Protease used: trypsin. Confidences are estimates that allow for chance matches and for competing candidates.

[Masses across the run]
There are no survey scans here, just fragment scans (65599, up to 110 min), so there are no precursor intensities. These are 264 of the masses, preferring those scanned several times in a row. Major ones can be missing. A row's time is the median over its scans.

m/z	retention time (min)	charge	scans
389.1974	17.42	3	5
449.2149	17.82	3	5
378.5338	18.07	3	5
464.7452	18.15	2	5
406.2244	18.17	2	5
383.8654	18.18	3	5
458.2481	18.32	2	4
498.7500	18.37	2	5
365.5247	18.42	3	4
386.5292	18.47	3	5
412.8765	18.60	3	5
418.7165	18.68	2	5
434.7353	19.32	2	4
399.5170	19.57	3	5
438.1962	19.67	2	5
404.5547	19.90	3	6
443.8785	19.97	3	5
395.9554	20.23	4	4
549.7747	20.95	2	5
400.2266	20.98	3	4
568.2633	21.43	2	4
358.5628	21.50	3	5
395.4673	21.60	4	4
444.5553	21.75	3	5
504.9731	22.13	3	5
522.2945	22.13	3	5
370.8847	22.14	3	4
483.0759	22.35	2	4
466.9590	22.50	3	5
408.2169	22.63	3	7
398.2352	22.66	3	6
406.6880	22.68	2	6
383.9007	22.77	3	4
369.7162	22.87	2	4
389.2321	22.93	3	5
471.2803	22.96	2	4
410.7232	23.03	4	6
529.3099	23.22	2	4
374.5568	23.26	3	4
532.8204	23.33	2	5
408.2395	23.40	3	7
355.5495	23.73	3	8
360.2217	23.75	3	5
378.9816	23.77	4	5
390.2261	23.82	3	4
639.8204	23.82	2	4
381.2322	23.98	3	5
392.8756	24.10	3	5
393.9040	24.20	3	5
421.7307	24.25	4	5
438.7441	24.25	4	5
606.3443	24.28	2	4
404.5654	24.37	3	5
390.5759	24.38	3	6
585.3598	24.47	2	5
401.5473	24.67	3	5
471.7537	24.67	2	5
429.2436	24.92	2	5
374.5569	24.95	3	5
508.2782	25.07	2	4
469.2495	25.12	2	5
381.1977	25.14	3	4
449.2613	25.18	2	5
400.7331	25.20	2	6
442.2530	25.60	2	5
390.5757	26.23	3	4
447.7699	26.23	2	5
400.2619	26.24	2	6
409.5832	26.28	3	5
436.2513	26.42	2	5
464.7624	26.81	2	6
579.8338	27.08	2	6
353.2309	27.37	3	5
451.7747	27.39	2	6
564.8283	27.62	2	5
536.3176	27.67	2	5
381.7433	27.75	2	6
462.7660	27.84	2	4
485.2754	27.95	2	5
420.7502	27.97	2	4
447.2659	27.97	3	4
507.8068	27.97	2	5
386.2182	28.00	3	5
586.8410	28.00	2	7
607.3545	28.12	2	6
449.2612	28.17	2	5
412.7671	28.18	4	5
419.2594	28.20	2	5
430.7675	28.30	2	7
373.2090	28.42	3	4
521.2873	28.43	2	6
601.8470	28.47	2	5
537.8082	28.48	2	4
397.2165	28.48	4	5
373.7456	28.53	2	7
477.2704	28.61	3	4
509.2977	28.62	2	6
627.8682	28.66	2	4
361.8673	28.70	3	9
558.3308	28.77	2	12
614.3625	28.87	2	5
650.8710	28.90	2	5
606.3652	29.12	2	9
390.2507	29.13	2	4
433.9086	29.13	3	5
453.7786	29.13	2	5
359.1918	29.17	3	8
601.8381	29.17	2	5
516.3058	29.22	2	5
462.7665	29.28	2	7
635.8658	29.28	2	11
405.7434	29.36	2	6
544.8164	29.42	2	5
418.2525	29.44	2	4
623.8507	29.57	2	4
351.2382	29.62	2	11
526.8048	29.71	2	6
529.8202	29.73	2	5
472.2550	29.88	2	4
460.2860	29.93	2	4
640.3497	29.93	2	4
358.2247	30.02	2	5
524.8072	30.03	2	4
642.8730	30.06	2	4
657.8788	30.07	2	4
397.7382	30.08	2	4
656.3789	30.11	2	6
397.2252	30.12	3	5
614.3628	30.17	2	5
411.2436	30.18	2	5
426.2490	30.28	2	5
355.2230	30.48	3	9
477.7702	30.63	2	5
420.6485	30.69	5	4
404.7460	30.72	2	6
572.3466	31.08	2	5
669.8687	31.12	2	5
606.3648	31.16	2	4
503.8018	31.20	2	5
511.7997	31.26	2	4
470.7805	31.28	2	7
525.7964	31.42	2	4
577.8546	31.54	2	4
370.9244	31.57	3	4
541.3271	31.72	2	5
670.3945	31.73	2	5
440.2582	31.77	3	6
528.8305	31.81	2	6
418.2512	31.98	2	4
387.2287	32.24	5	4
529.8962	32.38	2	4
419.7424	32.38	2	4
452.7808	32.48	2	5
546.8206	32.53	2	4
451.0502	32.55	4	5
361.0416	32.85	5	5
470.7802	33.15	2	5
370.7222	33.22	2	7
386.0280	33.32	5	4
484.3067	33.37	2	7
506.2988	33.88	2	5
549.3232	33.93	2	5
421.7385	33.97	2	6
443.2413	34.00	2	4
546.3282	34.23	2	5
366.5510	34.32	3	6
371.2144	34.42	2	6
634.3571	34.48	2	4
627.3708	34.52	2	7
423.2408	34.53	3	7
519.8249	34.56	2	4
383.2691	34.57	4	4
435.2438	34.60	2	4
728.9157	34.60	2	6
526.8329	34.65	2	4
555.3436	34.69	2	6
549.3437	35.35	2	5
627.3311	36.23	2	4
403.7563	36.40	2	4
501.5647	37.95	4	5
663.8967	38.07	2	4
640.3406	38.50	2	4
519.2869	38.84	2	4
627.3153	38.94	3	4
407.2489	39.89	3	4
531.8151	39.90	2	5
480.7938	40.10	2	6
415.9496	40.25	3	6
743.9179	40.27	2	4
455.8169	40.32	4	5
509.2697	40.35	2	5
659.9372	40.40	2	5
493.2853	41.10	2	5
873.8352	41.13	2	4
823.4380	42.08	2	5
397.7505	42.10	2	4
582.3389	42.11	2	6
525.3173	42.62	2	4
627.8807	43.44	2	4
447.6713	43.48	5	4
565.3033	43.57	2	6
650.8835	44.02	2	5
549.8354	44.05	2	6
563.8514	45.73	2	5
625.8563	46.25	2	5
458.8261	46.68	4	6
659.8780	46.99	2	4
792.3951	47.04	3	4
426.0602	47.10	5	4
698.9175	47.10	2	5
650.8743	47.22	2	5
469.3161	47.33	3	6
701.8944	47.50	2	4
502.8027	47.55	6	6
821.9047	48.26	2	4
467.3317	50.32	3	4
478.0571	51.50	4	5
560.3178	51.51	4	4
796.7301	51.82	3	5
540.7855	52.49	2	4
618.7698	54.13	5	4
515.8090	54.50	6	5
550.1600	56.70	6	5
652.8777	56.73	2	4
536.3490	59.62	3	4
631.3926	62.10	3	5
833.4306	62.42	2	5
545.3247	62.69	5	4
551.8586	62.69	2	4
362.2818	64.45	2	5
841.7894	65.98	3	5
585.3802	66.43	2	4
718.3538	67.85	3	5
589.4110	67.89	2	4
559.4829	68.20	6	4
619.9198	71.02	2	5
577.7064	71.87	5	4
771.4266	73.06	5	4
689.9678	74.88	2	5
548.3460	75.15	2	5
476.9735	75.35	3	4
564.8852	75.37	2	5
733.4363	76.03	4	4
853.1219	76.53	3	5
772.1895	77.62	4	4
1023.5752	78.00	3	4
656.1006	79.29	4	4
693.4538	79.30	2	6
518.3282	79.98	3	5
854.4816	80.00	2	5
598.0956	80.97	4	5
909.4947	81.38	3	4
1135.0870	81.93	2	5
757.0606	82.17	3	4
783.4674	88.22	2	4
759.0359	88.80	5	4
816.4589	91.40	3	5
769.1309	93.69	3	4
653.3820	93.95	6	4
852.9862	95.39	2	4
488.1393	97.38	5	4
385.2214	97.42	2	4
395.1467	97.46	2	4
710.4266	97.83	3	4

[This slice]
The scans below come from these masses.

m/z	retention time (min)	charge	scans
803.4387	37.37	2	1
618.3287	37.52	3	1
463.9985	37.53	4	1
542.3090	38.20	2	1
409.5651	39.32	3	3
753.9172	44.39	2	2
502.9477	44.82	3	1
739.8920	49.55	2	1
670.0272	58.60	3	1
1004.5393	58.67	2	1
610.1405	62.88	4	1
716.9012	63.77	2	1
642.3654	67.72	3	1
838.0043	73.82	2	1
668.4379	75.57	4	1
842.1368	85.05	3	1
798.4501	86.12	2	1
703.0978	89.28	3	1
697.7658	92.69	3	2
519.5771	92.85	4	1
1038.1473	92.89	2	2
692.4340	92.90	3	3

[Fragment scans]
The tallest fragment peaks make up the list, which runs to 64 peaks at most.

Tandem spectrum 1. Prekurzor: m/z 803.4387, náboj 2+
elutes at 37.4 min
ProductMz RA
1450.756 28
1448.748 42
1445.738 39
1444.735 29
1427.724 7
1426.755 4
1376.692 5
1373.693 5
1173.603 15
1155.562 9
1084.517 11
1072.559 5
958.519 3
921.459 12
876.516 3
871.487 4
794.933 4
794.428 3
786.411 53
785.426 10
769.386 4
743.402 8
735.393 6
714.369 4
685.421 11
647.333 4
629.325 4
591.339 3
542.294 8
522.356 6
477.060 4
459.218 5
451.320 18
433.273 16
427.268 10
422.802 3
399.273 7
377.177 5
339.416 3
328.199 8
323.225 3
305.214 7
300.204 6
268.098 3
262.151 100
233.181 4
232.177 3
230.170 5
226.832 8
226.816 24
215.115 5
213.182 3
Fragment ions: y1 = 451.320, y2 = 522.356, y3 = 685.421, y5 = 871.487, y6 = 958.519, y8 = 1072.559, y9 = 1173.603, b1 = 433.273, b3 = 591.339, b5 = 735.393, b7 = 921.459, b8 = 1084.517, b9 = 1155.562, precursor-H2O²⁺ = 794.428, precursor-NH3²⁺ = 794.933, intact tag = 305.214
Candidate peptides:
* (tmtpro)-QTGGSGQ(deam)YAK(tmtpro): 0.98

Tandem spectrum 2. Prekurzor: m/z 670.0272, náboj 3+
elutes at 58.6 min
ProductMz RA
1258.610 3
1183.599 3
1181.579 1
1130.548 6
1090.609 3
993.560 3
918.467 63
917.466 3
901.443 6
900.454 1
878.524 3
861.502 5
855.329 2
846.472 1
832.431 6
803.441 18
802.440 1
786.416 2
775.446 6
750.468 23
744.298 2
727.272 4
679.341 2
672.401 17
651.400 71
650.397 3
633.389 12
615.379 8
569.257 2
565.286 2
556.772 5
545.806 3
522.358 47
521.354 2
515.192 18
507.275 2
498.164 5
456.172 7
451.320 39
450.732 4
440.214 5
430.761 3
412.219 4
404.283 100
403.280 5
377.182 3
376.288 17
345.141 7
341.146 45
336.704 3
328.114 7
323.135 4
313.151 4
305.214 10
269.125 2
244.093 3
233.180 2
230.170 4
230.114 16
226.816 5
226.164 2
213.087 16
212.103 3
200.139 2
Fragment ions: y1 = 451.320, y1²⁺ = 226.164, y2 = 522.358, y3 = 651.400, y4 = 750.468, y5 = 878.524, y6 = 993.560, y7 = 1090.609, y7²⁺ = 545.806, b1 = 404.283, b3 = 615.379, b4 = 672.401, b5 = 803.441, b6 = 918.467, b8 = 1130.548, b9 = 1258.610, y3-H2O = 633.389, y5-NH3 = 861.502, y5-H2O²⁺ = 430.761, b5-NH3 = 786.416, b6-H2O = 900.454, b6-NH3 = 901.443, a1 = 376.288, a5 = 775.446, internal-PN = 212.103, internal-DP = 213.087, internal-DQ = 244.093, internal-PNG = 269.125, internal-DPD = 328.114, internal-PDQ = 341.146, internal-PDQV = 440.214, internal-DPDQ = 456.172, internal-PNGMD = 515.192, internal-PDQVE = 569.257, intact tag = 305.214
Candidate peptides:
* (tmtpro)-VPNGMDPDQVEAK(tmtpro): 0.99

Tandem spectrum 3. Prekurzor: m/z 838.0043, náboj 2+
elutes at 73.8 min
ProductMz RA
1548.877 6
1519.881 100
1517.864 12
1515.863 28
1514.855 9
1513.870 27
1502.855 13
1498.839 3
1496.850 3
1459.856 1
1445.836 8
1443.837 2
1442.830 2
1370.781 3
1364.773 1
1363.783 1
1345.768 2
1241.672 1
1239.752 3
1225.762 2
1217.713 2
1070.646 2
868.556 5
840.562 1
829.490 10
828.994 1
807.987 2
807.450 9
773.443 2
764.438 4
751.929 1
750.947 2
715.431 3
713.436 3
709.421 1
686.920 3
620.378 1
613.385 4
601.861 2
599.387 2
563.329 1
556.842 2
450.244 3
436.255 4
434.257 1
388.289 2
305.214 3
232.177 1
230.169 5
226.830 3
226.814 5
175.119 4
Fragment ions: y1 = 175.119, y4 = 450.244, y5 = 563.329, y7 = 807.450, y8 = 1239.752, y8²⁺ = 620.378, b1 = 436.255, b2 = 868.556, b4²⁺ = 556.842, b5 = 1225.762, b5²⁺ = 613.385, b6²⁺ = 686.920, b7²⁺ = 715.431, b8²⁺ = 750.947, a2 = 840.562, precursor-H2O²⁺ = 828.994, precursor-NH3²⁺ = 829.490, intact tag = 305.214
Candidate peptides:
* (tmtpro)-MK(tmtpro)PFIFGAR: 0.99

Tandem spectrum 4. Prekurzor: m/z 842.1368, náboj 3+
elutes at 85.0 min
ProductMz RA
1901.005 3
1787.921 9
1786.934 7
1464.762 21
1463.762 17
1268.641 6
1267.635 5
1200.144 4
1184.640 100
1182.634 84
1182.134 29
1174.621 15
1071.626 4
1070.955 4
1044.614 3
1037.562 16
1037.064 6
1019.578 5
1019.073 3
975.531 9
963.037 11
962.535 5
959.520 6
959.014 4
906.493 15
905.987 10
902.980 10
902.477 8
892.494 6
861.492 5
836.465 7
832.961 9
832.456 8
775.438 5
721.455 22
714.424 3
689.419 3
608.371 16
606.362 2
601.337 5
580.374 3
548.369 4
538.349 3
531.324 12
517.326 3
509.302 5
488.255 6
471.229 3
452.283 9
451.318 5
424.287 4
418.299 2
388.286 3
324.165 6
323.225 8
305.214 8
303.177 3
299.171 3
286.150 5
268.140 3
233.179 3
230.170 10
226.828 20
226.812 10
Fragment ions: y2 = 303.177, y4 = 488.255, y5 = 601.337, y6 = 714.424, y7 = 861.492, y8 = 975.531, y10 = 1267.635, y12 = 1463.762, y15²⁺ = 902.477, y16²⁺ = 959.014, y18²⁺ = 1037.064, b1 = 452.283, b2 = 509.302, b3 = 608.371, b4 = 721.455, b7²⁺ = 531.324, b11²⁺ = 775.438, b12²⁺ = 832.456, b13²⁺ = 905.987, b14²⁺ = 962.535, b15²⁺ = 1019.073, y2-NH3 = 286.150, y4-NH3 = 471.229, y15-NH3 = 1786.934, b7-NH3 = 1044.614, a1 = 424.287, a3 = 580.374, precursor-NH3³⁺ = 836.465, internal-LGQ = 299.171, intact tag = 305.214, b12²⁺ iso1 = 832.961, y15²⁺ iso1 = 902.980, b13²⁺ iso1 = 906.493, y16²⁺ iso1 = 959.520, b14²⁺ iso1 = 963.037, b15²⁺ iso1 = 1019.578, y10 iso1 = 1268.641, y12 iso1 = 1464.762
Candidate peptides:
* (tmtpro)-FGVLPSRPVYENFLLGQQR: 0.99

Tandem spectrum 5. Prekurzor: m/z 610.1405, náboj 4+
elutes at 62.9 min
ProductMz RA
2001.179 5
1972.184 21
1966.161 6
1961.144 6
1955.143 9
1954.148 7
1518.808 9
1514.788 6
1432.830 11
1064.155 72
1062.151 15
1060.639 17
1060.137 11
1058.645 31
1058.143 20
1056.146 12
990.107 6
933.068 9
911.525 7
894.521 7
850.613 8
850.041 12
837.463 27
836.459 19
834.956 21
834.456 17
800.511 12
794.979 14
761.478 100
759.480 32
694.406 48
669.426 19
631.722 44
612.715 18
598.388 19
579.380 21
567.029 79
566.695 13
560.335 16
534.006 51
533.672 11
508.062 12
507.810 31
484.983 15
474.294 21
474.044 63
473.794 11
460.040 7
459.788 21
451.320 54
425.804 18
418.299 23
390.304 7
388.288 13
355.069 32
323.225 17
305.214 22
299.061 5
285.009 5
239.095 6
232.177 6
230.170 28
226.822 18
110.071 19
Fragment ions: y1 = 451.320, y2 = 598.388, y3 = 669.426, y5 = 911.525, b1 = 418.299, b2²⁺ = 425.804, a1 = 390.304, intact tag = 305.214
Candidate peptides:
* (tmtpro)-IK(tmtpro)PFK(tmtpro)NQAFK(tmtpro): 0.90

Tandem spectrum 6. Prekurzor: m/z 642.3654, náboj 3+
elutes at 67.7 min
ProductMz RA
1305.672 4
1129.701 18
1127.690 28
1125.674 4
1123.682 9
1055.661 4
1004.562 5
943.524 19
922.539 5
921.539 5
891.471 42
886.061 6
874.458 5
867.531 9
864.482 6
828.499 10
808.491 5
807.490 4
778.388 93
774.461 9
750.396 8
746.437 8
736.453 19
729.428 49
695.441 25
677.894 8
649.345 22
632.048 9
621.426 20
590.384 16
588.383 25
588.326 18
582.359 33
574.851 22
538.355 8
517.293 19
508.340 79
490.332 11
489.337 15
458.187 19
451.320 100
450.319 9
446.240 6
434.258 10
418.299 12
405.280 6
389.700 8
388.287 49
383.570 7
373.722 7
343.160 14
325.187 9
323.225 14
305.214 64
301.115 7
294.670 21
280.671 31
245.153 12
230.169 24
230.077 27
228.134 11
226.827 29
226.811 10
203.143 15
Fragment ions: y1 = 451.320, y2 = 508.340, y3 = 621.426, y4 = 736.453, y5 = 807.490, y6 = 921.539, b1 = 434.258, b3 = 649.345, b4 = 778.388, b5 = 891.471, b6 = 1004.562, y2-H2O = 490.332, y8-H2O = 1129.701, b2-H2O = 517.293, b5-NH3 = 874.458, a4 = 750.396, internal-NAD = 301.115, intact tag = 305.214, y5 iso1 = 808.491, y6 iso1 = 922.539
Candidate peptides:
* (tmtpro)-ETNEILNADLGK(tmtpro): 0.99

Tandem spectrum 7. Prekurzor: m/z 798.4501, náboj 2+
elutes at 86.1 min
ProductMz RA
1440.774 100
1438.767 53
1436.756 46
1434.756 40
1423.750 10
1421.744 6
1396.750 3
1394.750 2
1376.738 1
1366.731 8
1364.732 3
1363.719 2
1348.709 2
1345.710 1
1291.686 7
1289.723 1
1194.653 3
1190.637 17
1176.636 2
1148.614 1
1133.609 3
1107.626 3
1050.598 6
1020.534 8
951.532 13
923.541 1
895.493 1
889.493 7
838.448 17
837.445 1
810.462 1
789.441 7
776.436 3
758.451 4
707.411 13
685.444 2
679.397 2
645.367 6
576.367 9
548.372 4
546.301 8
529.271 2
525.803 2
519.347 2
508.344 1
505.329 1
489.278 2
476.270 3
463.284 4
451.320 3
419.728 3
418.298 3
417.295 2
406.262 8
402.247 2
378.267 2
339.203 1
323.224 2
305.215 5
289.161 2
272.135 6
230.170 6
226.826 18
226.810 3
Fragment ions: y2 = 289.161, y3 = 402.247, y4 = 489.278, y5 = 546.301, y6 = 645.367, y7 = 758.451, y8 = 889.493, y9 = 1020.534, y10 = 1133.609, y11 = 1190.637, b1 = 406.262, b2 = 463.284, b3 = 576.367, b4 = 707.411, b5 = 838.448, b6 = 951.532, b7 = 1050.598, b8 = 1107.626, b9 = 1194.653, y2-NH3 = 272.135, y5-NH3 = 529.271, b9-H2O = 1176.636, b10-H2O = 1289.723, a1 = 378.267, a3 = 548.372, a6 = 923.541, precursor-H2O²⁺ = 789.441, intact tag = 305.215
Candidate peptides:
* (tmtpro)-TGLMMLVGSINR: 0.99

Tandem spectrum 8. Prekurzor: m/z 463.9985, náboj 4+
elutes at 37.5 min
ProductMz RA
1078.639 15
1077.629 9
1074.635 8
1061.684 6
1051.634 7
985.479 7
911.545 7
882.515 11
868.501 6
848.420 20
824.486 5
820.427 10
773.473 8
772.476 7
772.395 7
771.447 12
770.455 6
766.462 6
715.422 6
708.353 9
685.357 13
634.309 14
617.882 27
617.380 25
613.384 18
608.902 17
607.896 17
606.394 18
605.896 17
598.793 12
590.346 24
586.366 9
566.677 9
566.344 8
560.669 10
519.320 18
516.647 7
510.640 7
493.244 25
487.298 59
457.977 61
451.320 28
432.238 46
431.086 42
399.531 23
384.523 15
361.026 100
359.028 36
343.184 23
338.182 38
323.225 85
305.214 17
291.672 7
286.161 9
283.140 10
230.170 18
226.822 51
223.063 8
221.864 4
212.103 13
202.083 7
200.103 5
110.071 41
Fragment ions: y5 = 487.298, y6 = 586.366, y8 = 771.447, y9 = 868.501, b2²⁺ = 286.161, b3 = 685.357, b3²⁺ = 343.184, b4 = 848.420, b5 = 985.479, b5²⁺ = 493.244, b7²⁺ = 598.793, b7³⁺ = 399.531, b8²⁺ = 634.309, a4 = 820.427, internal-AAG = 200.103, internal-PNA = 283.140, immonium H = 110.071, intact tag = 305.214
Candidate peptides:
* (tmtpro)-EHNYHPNAVAAGLR: 0.99

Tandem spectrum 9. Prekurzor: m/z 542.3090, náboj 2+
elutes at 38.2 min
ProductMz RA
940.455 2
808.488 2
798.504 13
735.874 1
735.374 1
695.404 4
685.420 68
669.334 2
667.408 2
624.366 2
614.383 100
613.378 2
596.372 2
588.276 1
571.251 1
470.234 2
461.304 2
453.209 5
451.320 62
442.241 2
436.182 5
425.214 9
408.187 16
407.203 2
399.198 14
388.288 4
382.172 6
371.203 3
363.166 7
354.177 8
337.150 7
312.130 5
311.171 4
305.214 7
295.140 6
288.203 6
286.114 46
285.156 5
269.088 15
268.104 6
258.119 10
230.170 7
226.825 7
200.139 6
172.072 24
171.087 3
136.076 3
Fragment ions: y1 = 451.320, y2 = 614.383, y3 = 685.420, y4 = 798.504, b2 = 172.072, b3 = 286.114, b4 = 399.198, b5 = 470.234, y2-H2O = 596.372, y3-H2O = 667.408, b3-H2O = 268.104, b3-NH3 = 269.088, b4-NH3 = 382.172, b5-NH3 = 453.209, a3 = 258.119, a4 = 371.203, a5 = 442.241, internal-GNL = 285.156, immonium Y = 136.076, intact tag = 305.214
Candidate peptides:
* NGNLAYK(tmtpro): 0.98

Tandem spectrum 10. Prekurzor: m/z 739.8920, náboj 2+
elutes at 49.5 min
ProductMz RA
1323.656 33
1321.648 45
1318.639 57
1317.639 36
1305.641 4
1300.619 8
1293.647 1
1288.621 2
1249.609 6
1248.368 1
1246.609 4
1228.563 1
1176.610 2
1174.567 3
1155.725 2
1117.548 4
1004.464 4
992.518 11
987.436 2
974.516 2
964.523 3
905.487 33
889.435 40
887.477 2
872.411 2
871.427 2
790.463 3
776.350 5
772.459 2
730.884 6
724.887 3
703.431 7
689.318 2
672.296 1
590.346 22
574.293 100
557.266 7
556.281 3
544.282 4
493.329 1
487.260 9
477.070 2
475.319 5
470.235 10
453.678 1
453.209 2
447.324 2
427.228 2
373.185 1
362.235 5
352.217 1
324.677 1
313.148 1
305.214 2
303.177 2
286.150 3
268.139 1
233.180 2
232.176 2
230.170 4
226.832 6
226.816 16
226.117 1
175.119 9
Fragment ions: y1 = 175.119, y2 = 303.177, y4 = 487.260, y5 = 574.293, y6 = 689.318, y7 = 776.350, y8 = 889.435, y9 = 1004.464, y10 = 1117.548, b1 = 362.235, b2 = 475.319, b3 = 590.346, b4 = 703.431, b5 = 790.463, b6 = 905.487, b7 = 992.518, b9 = 1176.610, y2-NH3 = 286.150, y3-NH3 = 373.185, y4-NH3 = 470.235, y5-H2O = 556.281, y5-NH3 = 557.266, y6-NH3 = 672.296, y8-H2O = 871.427, y8-NH3 = 872.411, y9-NH3 = 987.436, b5-H2O = 772.459, b6-H2O = 887.477, b7-H2O = 974.516, a2 = 447.324, a7 = 964.523, precursor-H2O²⁺ = 730.884, internal-PSQ = 313.148, intact tag = 305.214
Candidate peptides:
* (tmtpro)-GLDLSDSPSQR: 0.99

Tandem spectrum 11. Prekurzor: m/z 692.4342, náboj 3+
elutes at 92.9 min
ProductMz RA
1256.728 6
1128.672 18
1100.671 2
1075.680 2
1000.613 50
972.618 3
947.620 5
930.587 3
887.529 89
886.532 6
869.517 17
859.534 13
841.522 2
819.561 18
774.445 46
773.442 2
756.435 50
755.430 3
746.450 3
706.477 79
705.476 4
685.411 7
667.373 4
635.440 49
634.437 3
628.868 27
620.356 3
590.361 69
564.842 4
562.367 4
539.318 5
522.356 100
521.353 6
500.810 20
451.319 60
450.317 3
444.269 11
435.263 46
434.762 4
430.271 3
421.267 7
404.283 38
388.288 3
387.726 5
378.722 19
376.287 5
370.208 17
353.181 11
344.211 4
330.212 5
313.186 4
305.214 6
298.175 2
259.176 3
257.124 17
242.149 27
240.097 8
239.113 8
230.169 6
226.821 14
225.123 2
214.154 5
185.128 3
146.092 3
Fragment ions: y1 = 451.319, y2 = 522.356, y3 = 635.440, y4 = 706.477, y5 = 819.561, y6 = 947.620, y7 = 1075.680, b1 = 404.283, b2 = 590.361, b4 = 774.445, b5 = 887.529, b6 = 1000.613, b7 = 1128.672, b8 = 1256.728, y6-NH3 = 930.587, b4-H2O = 756.435, b5-H2O = 869.517, a1 = 376.287, a2 = 562.367, a4 = 746.450, a5 = 859.534, a6 = 972.618, a7 = 1100.671, internal-IA = 185.128, internal-LQ-CO = 214.154, internal-LQ = 242.149, internal-QQ = 257.124, internal-PSI = 298.175, internal-QIA = 313.186, internal-LQQ = 370.208, internal-PSILQ = 539.318, internal-PSILQQ = 667.373, intact tag = 305.214
Candidate peptides:
* (tmtpro)-VWPSILQQIAIAK(tmtpro): 0.99

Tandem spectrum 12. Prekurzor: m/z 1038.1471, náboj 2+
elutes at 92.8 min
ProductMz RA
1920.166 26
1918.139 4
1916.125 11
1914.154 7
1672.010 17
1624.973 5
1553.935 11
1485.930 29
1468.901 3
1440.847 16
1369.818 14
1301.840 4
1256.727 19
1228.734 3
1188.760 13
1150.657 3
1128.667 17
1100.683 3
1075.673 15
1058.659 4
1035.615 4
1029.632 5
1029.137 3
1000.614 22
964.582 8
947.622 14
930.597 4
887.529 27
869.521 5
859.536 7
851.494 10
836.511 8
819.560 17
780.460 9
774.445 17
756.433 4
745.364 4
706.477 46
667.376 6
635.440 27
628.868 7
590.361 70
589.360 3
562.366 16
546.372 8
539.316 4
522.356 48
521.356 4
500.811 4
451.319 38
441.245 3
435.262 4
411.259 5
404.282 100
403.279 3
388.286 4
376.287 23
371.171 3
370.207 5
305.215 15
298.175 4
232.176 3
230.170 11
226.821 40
Same neutral mass as scan 11, in a different charge state and at about the same time. Shared peaks include scan 11's b8, y1, y2, y3, y4, y5, y6 and y7.
Fragment ions: y1 = 451.319, y2 = 522.356, y3 = 635.440, y4 = 706.477, y5 = 819.560, y6 = 947.622, y7 = 1075.673, y8 = 1188.760, y9 = 1301.840, y11 = 1485.930, y12 = 1672.010, y12²⁺ = 836.511, b1 = 404.282, b2 = 590.361, b4 = 774.445, b5 = 887.529, b6 = 1000.614, b7 = 1128.667, b8 = 1256.727, b9 = 1369.818, b10 = 1440.847, b11 = 1553.935, b12 = 1624.973, y6-NH3 = 930.597, y7-NH3 = 1058.659, y11-NH3 = 1468.901, b4-H2O = 756.433, b5-H2O = 869.521, a1 = 376.287, a2 = 562.366, a5 = 859.536, a7 = 1100.683, a8 = 1228.734, precursor-H2O²⁺ = 1029.137, precursor-NH3²⁺ = 1029.632, internal-PSI = 298.175, internal-LQQ = 370.207, internal-WPS = 371.171, internal-PSIL = 411.259, internal-QQIA = 441.245, internal-PSILQ = 539.316, internal-PSILQQ = 667.376, intact tag = 305.215
Candidate peptides:
* (tmtpro)-VWPSILQQIAIAK(tmtpro): 0.99

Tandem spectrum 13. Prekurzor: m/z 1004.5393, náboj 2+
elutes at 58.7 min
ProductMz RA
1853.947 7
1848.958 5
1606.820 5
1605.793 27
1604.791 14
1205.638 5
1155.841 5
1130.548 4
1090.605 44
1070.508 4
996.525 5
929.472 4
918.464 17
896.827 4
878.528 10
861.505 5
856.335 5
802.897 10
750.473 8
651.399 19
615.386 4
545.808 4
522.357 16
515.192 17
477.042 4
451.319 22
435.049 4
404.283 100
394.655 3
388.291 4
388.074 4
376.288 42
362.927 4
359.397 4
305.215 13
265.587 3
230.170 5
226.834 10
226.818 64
The same neutral mass as scan 2, at another charge and at about the same time. Shared peaks include that scan's b8, y1, y2, y3, y4, y5, y7 and y7²⁺.
Fragment ions: y1 = 451.319, y2 = 522.357, y3 = 651.399, y4 = 750.473, y5 = 878.528, y7 = 1090.605, y7²⁺ = 545.808, y8 = 1205.638, y12 = 1604.791, y12²⁺ = 802.897, b1 = 404.283, b3 = 615.386, b6 = 918.464, b8 = 1130.548, y5-NH3 = 861.505, a1 = 376.288, internal-PNGMD = 515.192, intact tag = 305.215
Candidate peptides:
* (tmtpro)-VPNGMDPDQVEAK(tmtpro): 0.99

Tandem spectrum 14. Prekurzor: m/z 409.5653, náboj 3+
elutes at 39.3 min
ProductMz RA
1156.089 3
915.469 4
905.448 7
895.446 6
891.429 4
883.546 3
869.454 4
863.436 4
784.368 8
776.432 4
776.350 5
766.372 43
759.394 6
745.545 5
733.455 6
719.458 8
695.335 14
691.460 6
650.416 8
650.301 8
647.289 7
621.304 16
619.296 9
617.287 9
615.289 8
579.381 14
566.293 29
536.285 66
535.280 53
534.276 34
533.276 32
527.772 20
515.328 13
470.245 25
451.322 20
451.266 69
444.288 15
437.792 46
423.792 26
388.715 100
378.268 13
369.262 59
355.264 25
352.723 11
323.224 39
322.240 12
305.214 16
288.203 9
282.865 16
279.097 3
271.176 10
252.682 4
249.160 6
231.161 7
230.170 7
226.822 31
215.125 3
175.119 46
Fragment ions: y1 = 175.119, y2 = 288.203, y3 = 451.266, y4 = 566.293, y5 = 695.335, y6 = 766.372, b1²⁺ = 231.161, b4²⁺ = 388.715, b5²⁺ = 470.245, y2-NH3 = 271.176, b2-NH3 = 515.328, b4-NH3 = 759.394, intact tag = 305.214
Candidate peptides:
* (tmtpro)-RAEDYLR: 0.99

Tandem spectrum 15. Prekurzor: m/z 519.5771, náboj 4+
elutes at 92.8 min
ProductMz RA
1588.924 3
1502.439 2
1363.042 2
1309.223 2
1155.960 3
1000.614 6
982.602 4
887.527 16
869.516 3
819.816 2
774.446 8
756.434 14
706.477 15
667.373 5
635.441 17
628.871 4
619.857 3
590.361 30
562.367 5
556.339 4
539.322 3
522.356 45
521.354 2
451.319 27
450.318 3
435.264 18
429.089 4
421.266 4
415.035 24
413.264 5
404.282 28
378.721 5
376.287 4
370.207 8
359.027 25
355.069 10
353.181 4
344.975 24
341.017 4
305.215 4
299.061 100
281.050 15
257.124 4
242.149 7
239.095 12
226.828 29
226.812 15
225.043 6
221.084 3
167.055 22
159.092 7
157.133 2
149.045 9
The same neutral mass as scan 12, in a different charge state and at about the same time. Shared peaks include scan 12's b2, b4, b5, b6, y1, y2, y3 and y4.
Fragment ions: y1 = 451.319, y2 = 522.356, y3 = 635.441, y4 = 706.477, b1 = 404.282, b2 = 590.361, b4 = 774.446, b5 = 887.527, b6 = 1000.614, b4-H2O = 756.434, b5-H2O = 869.516, b6-H2O = 982.602, a1 = 376.287, a2 = 562.367, internal-LQQ = 370.207, internal-PSILQ = 539.322, internal-PSILQQ = 667.373, immonium W = 159.092, intact tag = 305.215
Candidate peptides:
* (tmtpro)-VWPSILQQIAIAK(tmtpro): 0.99

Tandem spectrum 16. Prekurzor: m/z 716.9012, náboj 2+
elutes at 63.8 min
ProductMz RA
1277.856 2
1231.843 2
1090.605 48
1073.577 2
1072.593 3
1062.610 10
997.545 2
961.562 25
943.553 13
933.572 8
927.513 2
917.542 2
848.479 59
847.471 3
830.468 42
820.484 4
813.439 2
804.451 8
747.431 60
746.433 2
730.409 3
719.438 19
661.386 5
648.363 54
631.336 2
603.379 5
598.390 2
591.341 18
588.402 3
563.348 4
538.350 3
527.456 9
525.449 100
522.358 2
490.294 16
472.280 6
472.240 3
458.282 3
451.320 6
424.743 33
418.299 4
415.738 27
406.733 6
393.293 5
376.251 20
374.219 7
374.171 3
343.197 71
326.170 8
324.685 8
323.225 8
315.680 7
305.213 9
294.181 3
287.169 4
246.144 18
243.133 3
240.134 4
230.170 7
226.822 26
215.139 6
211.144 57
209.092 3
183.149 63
Fragment ions: y2 = 246.144, y3 = 343.197, y4 = 472.240, b1 = 376.251, b2 = 490.294, b3 = 591.341, b4 = 648.363, b5 = 747.431, b6 = 848.479, b7 = 961.562, b8 = 1090.605, y3-NH3 = 326.170, b2-H2O = 472.280, b4-NH3 = 631.336, b5-NH3 = 730.409, b6-H2O = 830.468, b7-H2O = 943.553, b8-H2O = 1072.593, b8-NH3 = 1073.577, a3 = 563.348, a5 = 719.438, a6 = 820.484, a7 = 933.572, a8 = 1062.610, internal-PI-CO = 183.149, internal-PI = 211.144, internal-TL = 215.139, internal-LE = 243.133, intact tag = 305.213
Candidate peptides:
* (tmtpro)-ANTGVTLEPIN: 0.99

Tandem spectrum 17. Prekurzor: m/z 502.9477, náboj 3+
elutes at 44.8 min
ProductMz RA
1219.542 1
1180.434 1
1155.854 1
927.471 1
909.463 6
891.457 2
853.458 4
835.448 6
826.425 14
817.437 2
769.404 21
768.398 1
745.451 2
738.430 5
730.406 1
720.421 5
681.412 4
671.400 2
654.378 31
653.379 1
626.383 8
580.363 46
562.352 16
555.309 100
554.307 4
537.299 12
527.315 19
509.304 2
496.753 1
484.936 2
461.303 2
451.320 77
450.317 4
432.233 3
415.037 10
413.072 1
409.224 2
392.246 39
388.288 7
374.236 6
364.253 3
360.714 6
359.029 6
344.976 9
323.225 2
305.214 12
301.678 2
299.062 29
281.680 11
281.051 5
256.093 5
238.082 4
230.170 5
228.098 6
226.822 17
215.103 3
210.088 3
Fragment ions: y1 = 451.320, y2 = 580.363, y3 = 681.412, y4 = 738.430, y5 = 853.458, b1 = 392.246, b2 = 555.309, b3 = 654.378, b4 = 769.404, b5 = 826.425, b6 = 927.471, y2-H2O = 562.352, y2-H2O²⁺ = 281.680, y4-H2O = 720.421, y4-H2O²⁺ = 360.714, y5-H2O = 835.448, b2-H2O = 537.299, b6-H2O = 909.463, a1 = 364.253, a2 = 527.315, a3 = 626.383, internal-VD = 215.103, intact tag = 305.214
Candidate peptides:
* (tmtpro)-SYVDGTEK(tmtpro): 0.99

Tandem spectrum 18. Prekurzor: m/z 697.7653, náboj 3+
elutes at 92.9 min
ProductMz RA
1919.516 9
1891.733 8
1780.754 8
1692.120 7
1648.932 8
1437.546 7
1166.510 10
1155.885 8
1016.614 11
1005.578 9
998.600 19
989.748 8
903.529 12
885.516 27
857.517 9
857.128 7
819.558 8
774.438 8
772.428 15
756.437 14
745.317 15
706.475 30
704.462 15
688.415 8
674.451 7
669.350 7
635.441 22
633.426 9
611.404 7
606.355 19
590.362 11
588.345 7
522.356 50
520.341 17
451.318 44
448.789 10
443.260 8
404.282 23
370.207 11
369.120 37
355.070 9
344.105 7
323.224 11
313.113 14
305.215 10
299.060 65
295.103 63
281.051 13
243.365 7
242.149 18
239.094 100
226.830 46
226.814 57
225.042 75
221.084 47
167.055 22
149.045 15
Compared with scan 11, this peptide measures about 15.99 Da heavier. Shared peaks include that scan's b1, y1, y2, y3, y4 and y5. Shifted by that mass: that scan's b2 to 606.355, b5 to 903.529, b6 to 1016.614.
Fragment ions: y1 = 451.318, y2 = 522.356, y3 = 635.441, y4 = 706.475, y5 = 819.558, b1 = 404.282, b2 = 606.355, b5 = 903.529, b6 = 1016.614, b2-H2O = 588.345, b4-H2O = 772.428, b5-H2O = 885.516, b6-H2O = 998.600, internal-LQQ = 370.207, intact tag = 305.215
Candidate peptides:
* (tmtpro)-VW(ox)PSILQQIAIAK(tmtpro): 0.70

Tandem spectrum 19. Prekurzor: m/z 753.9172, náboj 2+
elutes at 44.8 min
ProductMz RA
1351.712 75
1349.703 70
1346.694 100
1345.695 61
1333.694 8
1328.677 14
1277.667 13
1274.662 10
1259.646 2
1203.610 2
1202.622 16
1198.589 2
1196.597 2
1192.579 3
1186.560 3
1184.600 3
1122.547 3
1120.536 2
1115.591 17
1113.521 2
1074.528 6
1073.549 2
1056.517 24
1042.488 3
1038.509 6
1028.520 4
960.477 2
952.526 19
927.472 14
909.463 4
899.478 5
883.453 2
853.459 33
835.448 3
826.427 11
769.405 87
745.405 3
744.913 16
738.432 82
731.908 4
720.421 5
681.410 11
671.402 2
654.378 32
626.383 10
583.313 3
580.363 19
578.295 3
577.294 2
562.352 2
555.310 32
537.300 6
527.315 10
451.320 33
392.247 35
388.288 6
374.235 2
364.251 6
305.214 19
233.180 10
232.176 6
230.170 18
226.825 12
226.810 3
The same neutral mass as scan 17, at another charge and at about the same time. The peaks in common include that scan's b4, b5, b6, y1, y2, y3, y4 and y5.
Fragment ions: y1 = 451.320, y2 = 580.363, y3 = 681.410, y4 = 738.432, y5 = 853.459, y6 = 952.526, y7 = 1115.591, b1 = 392.247, b2 = 555.310, b3 = 654.378, b4 = 769.405, b5 = 826.427, b6 = 927.472, b7 = 1056.517, y2-H2O = 562.352, y4-H2O = 720.421, y5-H2O = 835.448, b2-H2O = 537.300, b6-H2O = 909.463, b7-H2O = 1038.509, a1 = 364.251, a2 = 527.315, a3 = 626.383, a6 = 899.478, a7 = 1028.520, precursor-H2O²⁺ = 744.913, precursor-NH3²⁺ = 745.405, intact tag = 305.214
Candidate peptides:
* (tmtpro)-SYVDGTEK(tmtpro): 0.99

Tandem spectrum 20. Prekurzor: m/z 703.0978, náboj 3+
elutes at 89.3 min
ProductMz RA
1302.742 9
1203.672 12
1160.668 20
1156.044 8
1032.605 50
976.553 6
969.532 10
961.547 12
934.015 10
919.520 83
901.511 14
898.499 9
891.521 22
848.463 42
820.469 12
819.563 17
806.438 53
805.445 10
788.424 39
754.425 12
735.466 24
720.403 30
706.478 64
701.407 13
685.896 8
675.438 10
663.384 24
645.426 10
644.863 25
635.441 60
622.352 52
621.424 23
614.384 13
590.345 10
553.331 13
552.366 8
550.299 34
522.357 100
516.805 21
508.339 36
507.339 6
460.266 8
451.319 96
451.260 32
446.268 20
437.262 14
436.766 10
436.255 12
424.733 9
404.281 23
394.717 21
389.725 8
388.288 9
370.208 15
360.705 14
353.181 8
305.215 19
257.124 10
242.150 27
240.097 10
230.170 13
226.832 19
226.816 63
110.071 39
Compared with scan 11, this peptide measures about 31.99 Da heavier. The peaks in common include that scan's b1, y1, y2, y3, y4 and y5. Shifted by that mass: scan 11's b2 to 622.352, b4 to 806.438, b5 to 919.520, b6 to 1032.605, b7 to 1160.668.
Fragment ions: y1 = 451.319, y2 = 522.357, y3 = 635.441, y4 = 706.478, y5 = 819.563, b1 = 404.281, b2 = 622.352, b4 = 806.438, b5 = 919.520, b6 = 1032.605, b7 = 1160.668, b4-H2O = 788.424, b5-H2O = 901.511, a5 = 891.521, internal-LQ = 242.150, internal-QQ = 257.124, internal-LQQ = 370.208, intact tag = 305.215
Candidate peptides:
* (tmtpro)-VW(diox)PSILQQIAIAK(tmtpro): 0.90

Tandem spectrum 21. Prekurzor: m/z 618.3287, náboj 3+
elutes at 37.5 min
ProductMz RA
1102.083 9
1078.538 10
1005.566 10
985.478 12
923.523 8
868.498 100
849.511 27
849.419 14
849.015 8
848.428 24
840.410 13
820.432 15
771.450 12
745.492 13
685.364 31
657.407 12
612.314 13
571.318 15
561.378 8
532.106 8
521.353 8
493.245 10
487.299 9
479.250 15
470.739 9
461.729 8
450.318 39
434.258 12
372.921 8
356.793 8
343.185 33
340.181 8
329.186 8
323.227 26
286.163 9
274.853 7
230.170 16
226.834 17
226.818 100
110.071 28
Same neutral mass as scan 8, at another charge and at about the same time. The peaks in common include that scan's b3, b3²⁺, b4, b5, b5²⁺, y5, y8 and y9.
Fragment ions: y5 = 487.299, y7 = 657.407, y8 = 771.450, y9 = 868.498, y10 = 1005.566, b1 = 434.258, b2 = 571.318, b2²⁺ = 286.163, b3 = 685.364, b3²⁺ = 343.185, b4 = 848.428, b5 = 985.478, b5²⁺ = 493.245, a4 = 820.432, immonium H = 110.071
Candidate peptides:
* (tmtpro)-EHNYHPNAVAAGLR: 0.99

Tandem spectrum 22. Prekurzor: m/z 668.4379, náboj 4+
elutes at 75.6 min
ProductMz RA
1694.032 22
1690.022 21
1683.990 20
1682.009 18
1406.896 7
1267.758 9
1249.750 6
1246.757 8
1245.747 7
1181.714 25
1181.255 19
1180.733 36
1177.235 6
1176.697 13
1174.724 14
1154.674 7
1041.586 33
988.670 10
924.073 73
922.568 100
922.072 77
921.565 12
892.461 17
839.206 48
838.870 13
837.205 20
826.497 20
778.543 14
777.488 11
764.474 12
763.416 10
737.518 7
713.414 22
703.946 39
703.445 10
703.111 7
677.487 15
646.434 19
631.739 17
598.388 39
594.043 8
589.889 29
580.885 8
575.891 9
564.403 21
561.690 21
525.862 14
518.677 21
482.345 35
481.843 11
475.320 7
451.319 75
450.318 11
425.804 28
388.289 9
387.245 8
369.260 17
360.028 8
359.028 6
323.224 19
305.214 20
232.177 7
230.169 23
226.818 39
Fragment ions: y1 = 451.319, y2 = 564.403, y3 = 677.487, y4 = 778.543, y6 = 988.670, b1 = 737.518, b1²⁺ = 369.260, b2²⁺ = 425.804, b6³⁺ = 518.677, b7³⁺ = 561.690, b8³⁺ = 594.043, b9³⁺ = 631.739, b11³⁺ = 703.111, intact tag = 305.214, b11³⁺ iso1 = 703.445
Candidate peptides:
* (tmtpro)-K(tmtpro)LGVK(tmtpro)DEPLTLLK(tmtpro): 0.99
Probable second peptide in the scan: (tmtpro)-K(tmtpro)LISQLDFK(tmtpro) (3+, m/z 668.76): y2 = 598.388, y3 = 713.414, y4 = 826.497, y6 = 1041.586, y7 = 1154.674, y8 = 1267.758

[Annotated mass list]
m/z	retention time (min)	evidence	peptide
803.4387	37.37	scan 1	(tmtpro)-QTGGSGQ(deam)YAK(tmtpro)
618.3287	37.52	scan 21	(tmtpro)-EHNYHPNAVAAGLR
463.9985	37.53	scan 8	(tmtpro)-EHNYHPNAVAAGLR
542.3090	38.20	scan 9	NGNLAYK(tmtpro)
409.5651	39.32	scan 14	(tmtpro)-RAEDYLR
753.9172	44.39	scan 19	(tmtpro)-SYVDGTEK(tmtpro)
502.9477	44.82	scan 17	(tmtpro)-SYVDGTEK(tmtpro)
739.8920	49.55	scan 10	(tmtpro)-GLDLSDSPSQR
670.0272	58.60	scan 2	(tmtpro)-VPNGMDPDQVEAK(tmtpro)
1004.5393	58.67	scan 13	(tmtpro)-VPNGMDPDQVEAK(tmtpro)
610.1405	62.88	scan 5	(tmtpro)-IK(tmtpro)PFK(tmtpro)NQAFK(tmtpro)
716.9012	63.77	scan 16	(tmtpro)-ANTGVTLEPIN
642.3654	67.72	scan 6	(tmtpro)-ETNEILNADLGK(tmtpro)
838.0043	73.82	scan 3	(tmtpro)-MK(tmtpro)PFIFGAR
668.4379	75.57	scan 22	(tmtpro)-K(tmtpro)LGVK(tmtpro)DEPLTLLK(tmtpro)
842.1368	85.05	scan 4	(tmtpro)-FGVLPSRPVYENFLLGQQR
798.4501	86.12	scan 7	(tmtpro)-TGLMMLVGSINR
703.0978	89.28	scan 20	(tmtpro)-VW(diox)PSILQQIAIAK(tmtpro)
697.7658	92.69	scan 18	(tmtpro)-VW(ox)PSILQQIAIAK(tmtpro) (uncertain)
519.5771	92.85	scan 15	(tmtpro)-VWPSILQQIAIAK(tmtpro)
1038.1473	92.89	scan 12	(tmtpro)-VWPSILQQIAIAK(tmtpro)
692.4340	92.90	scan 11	(tmtpro)-VWPSILQQIAIAK(tmtpro)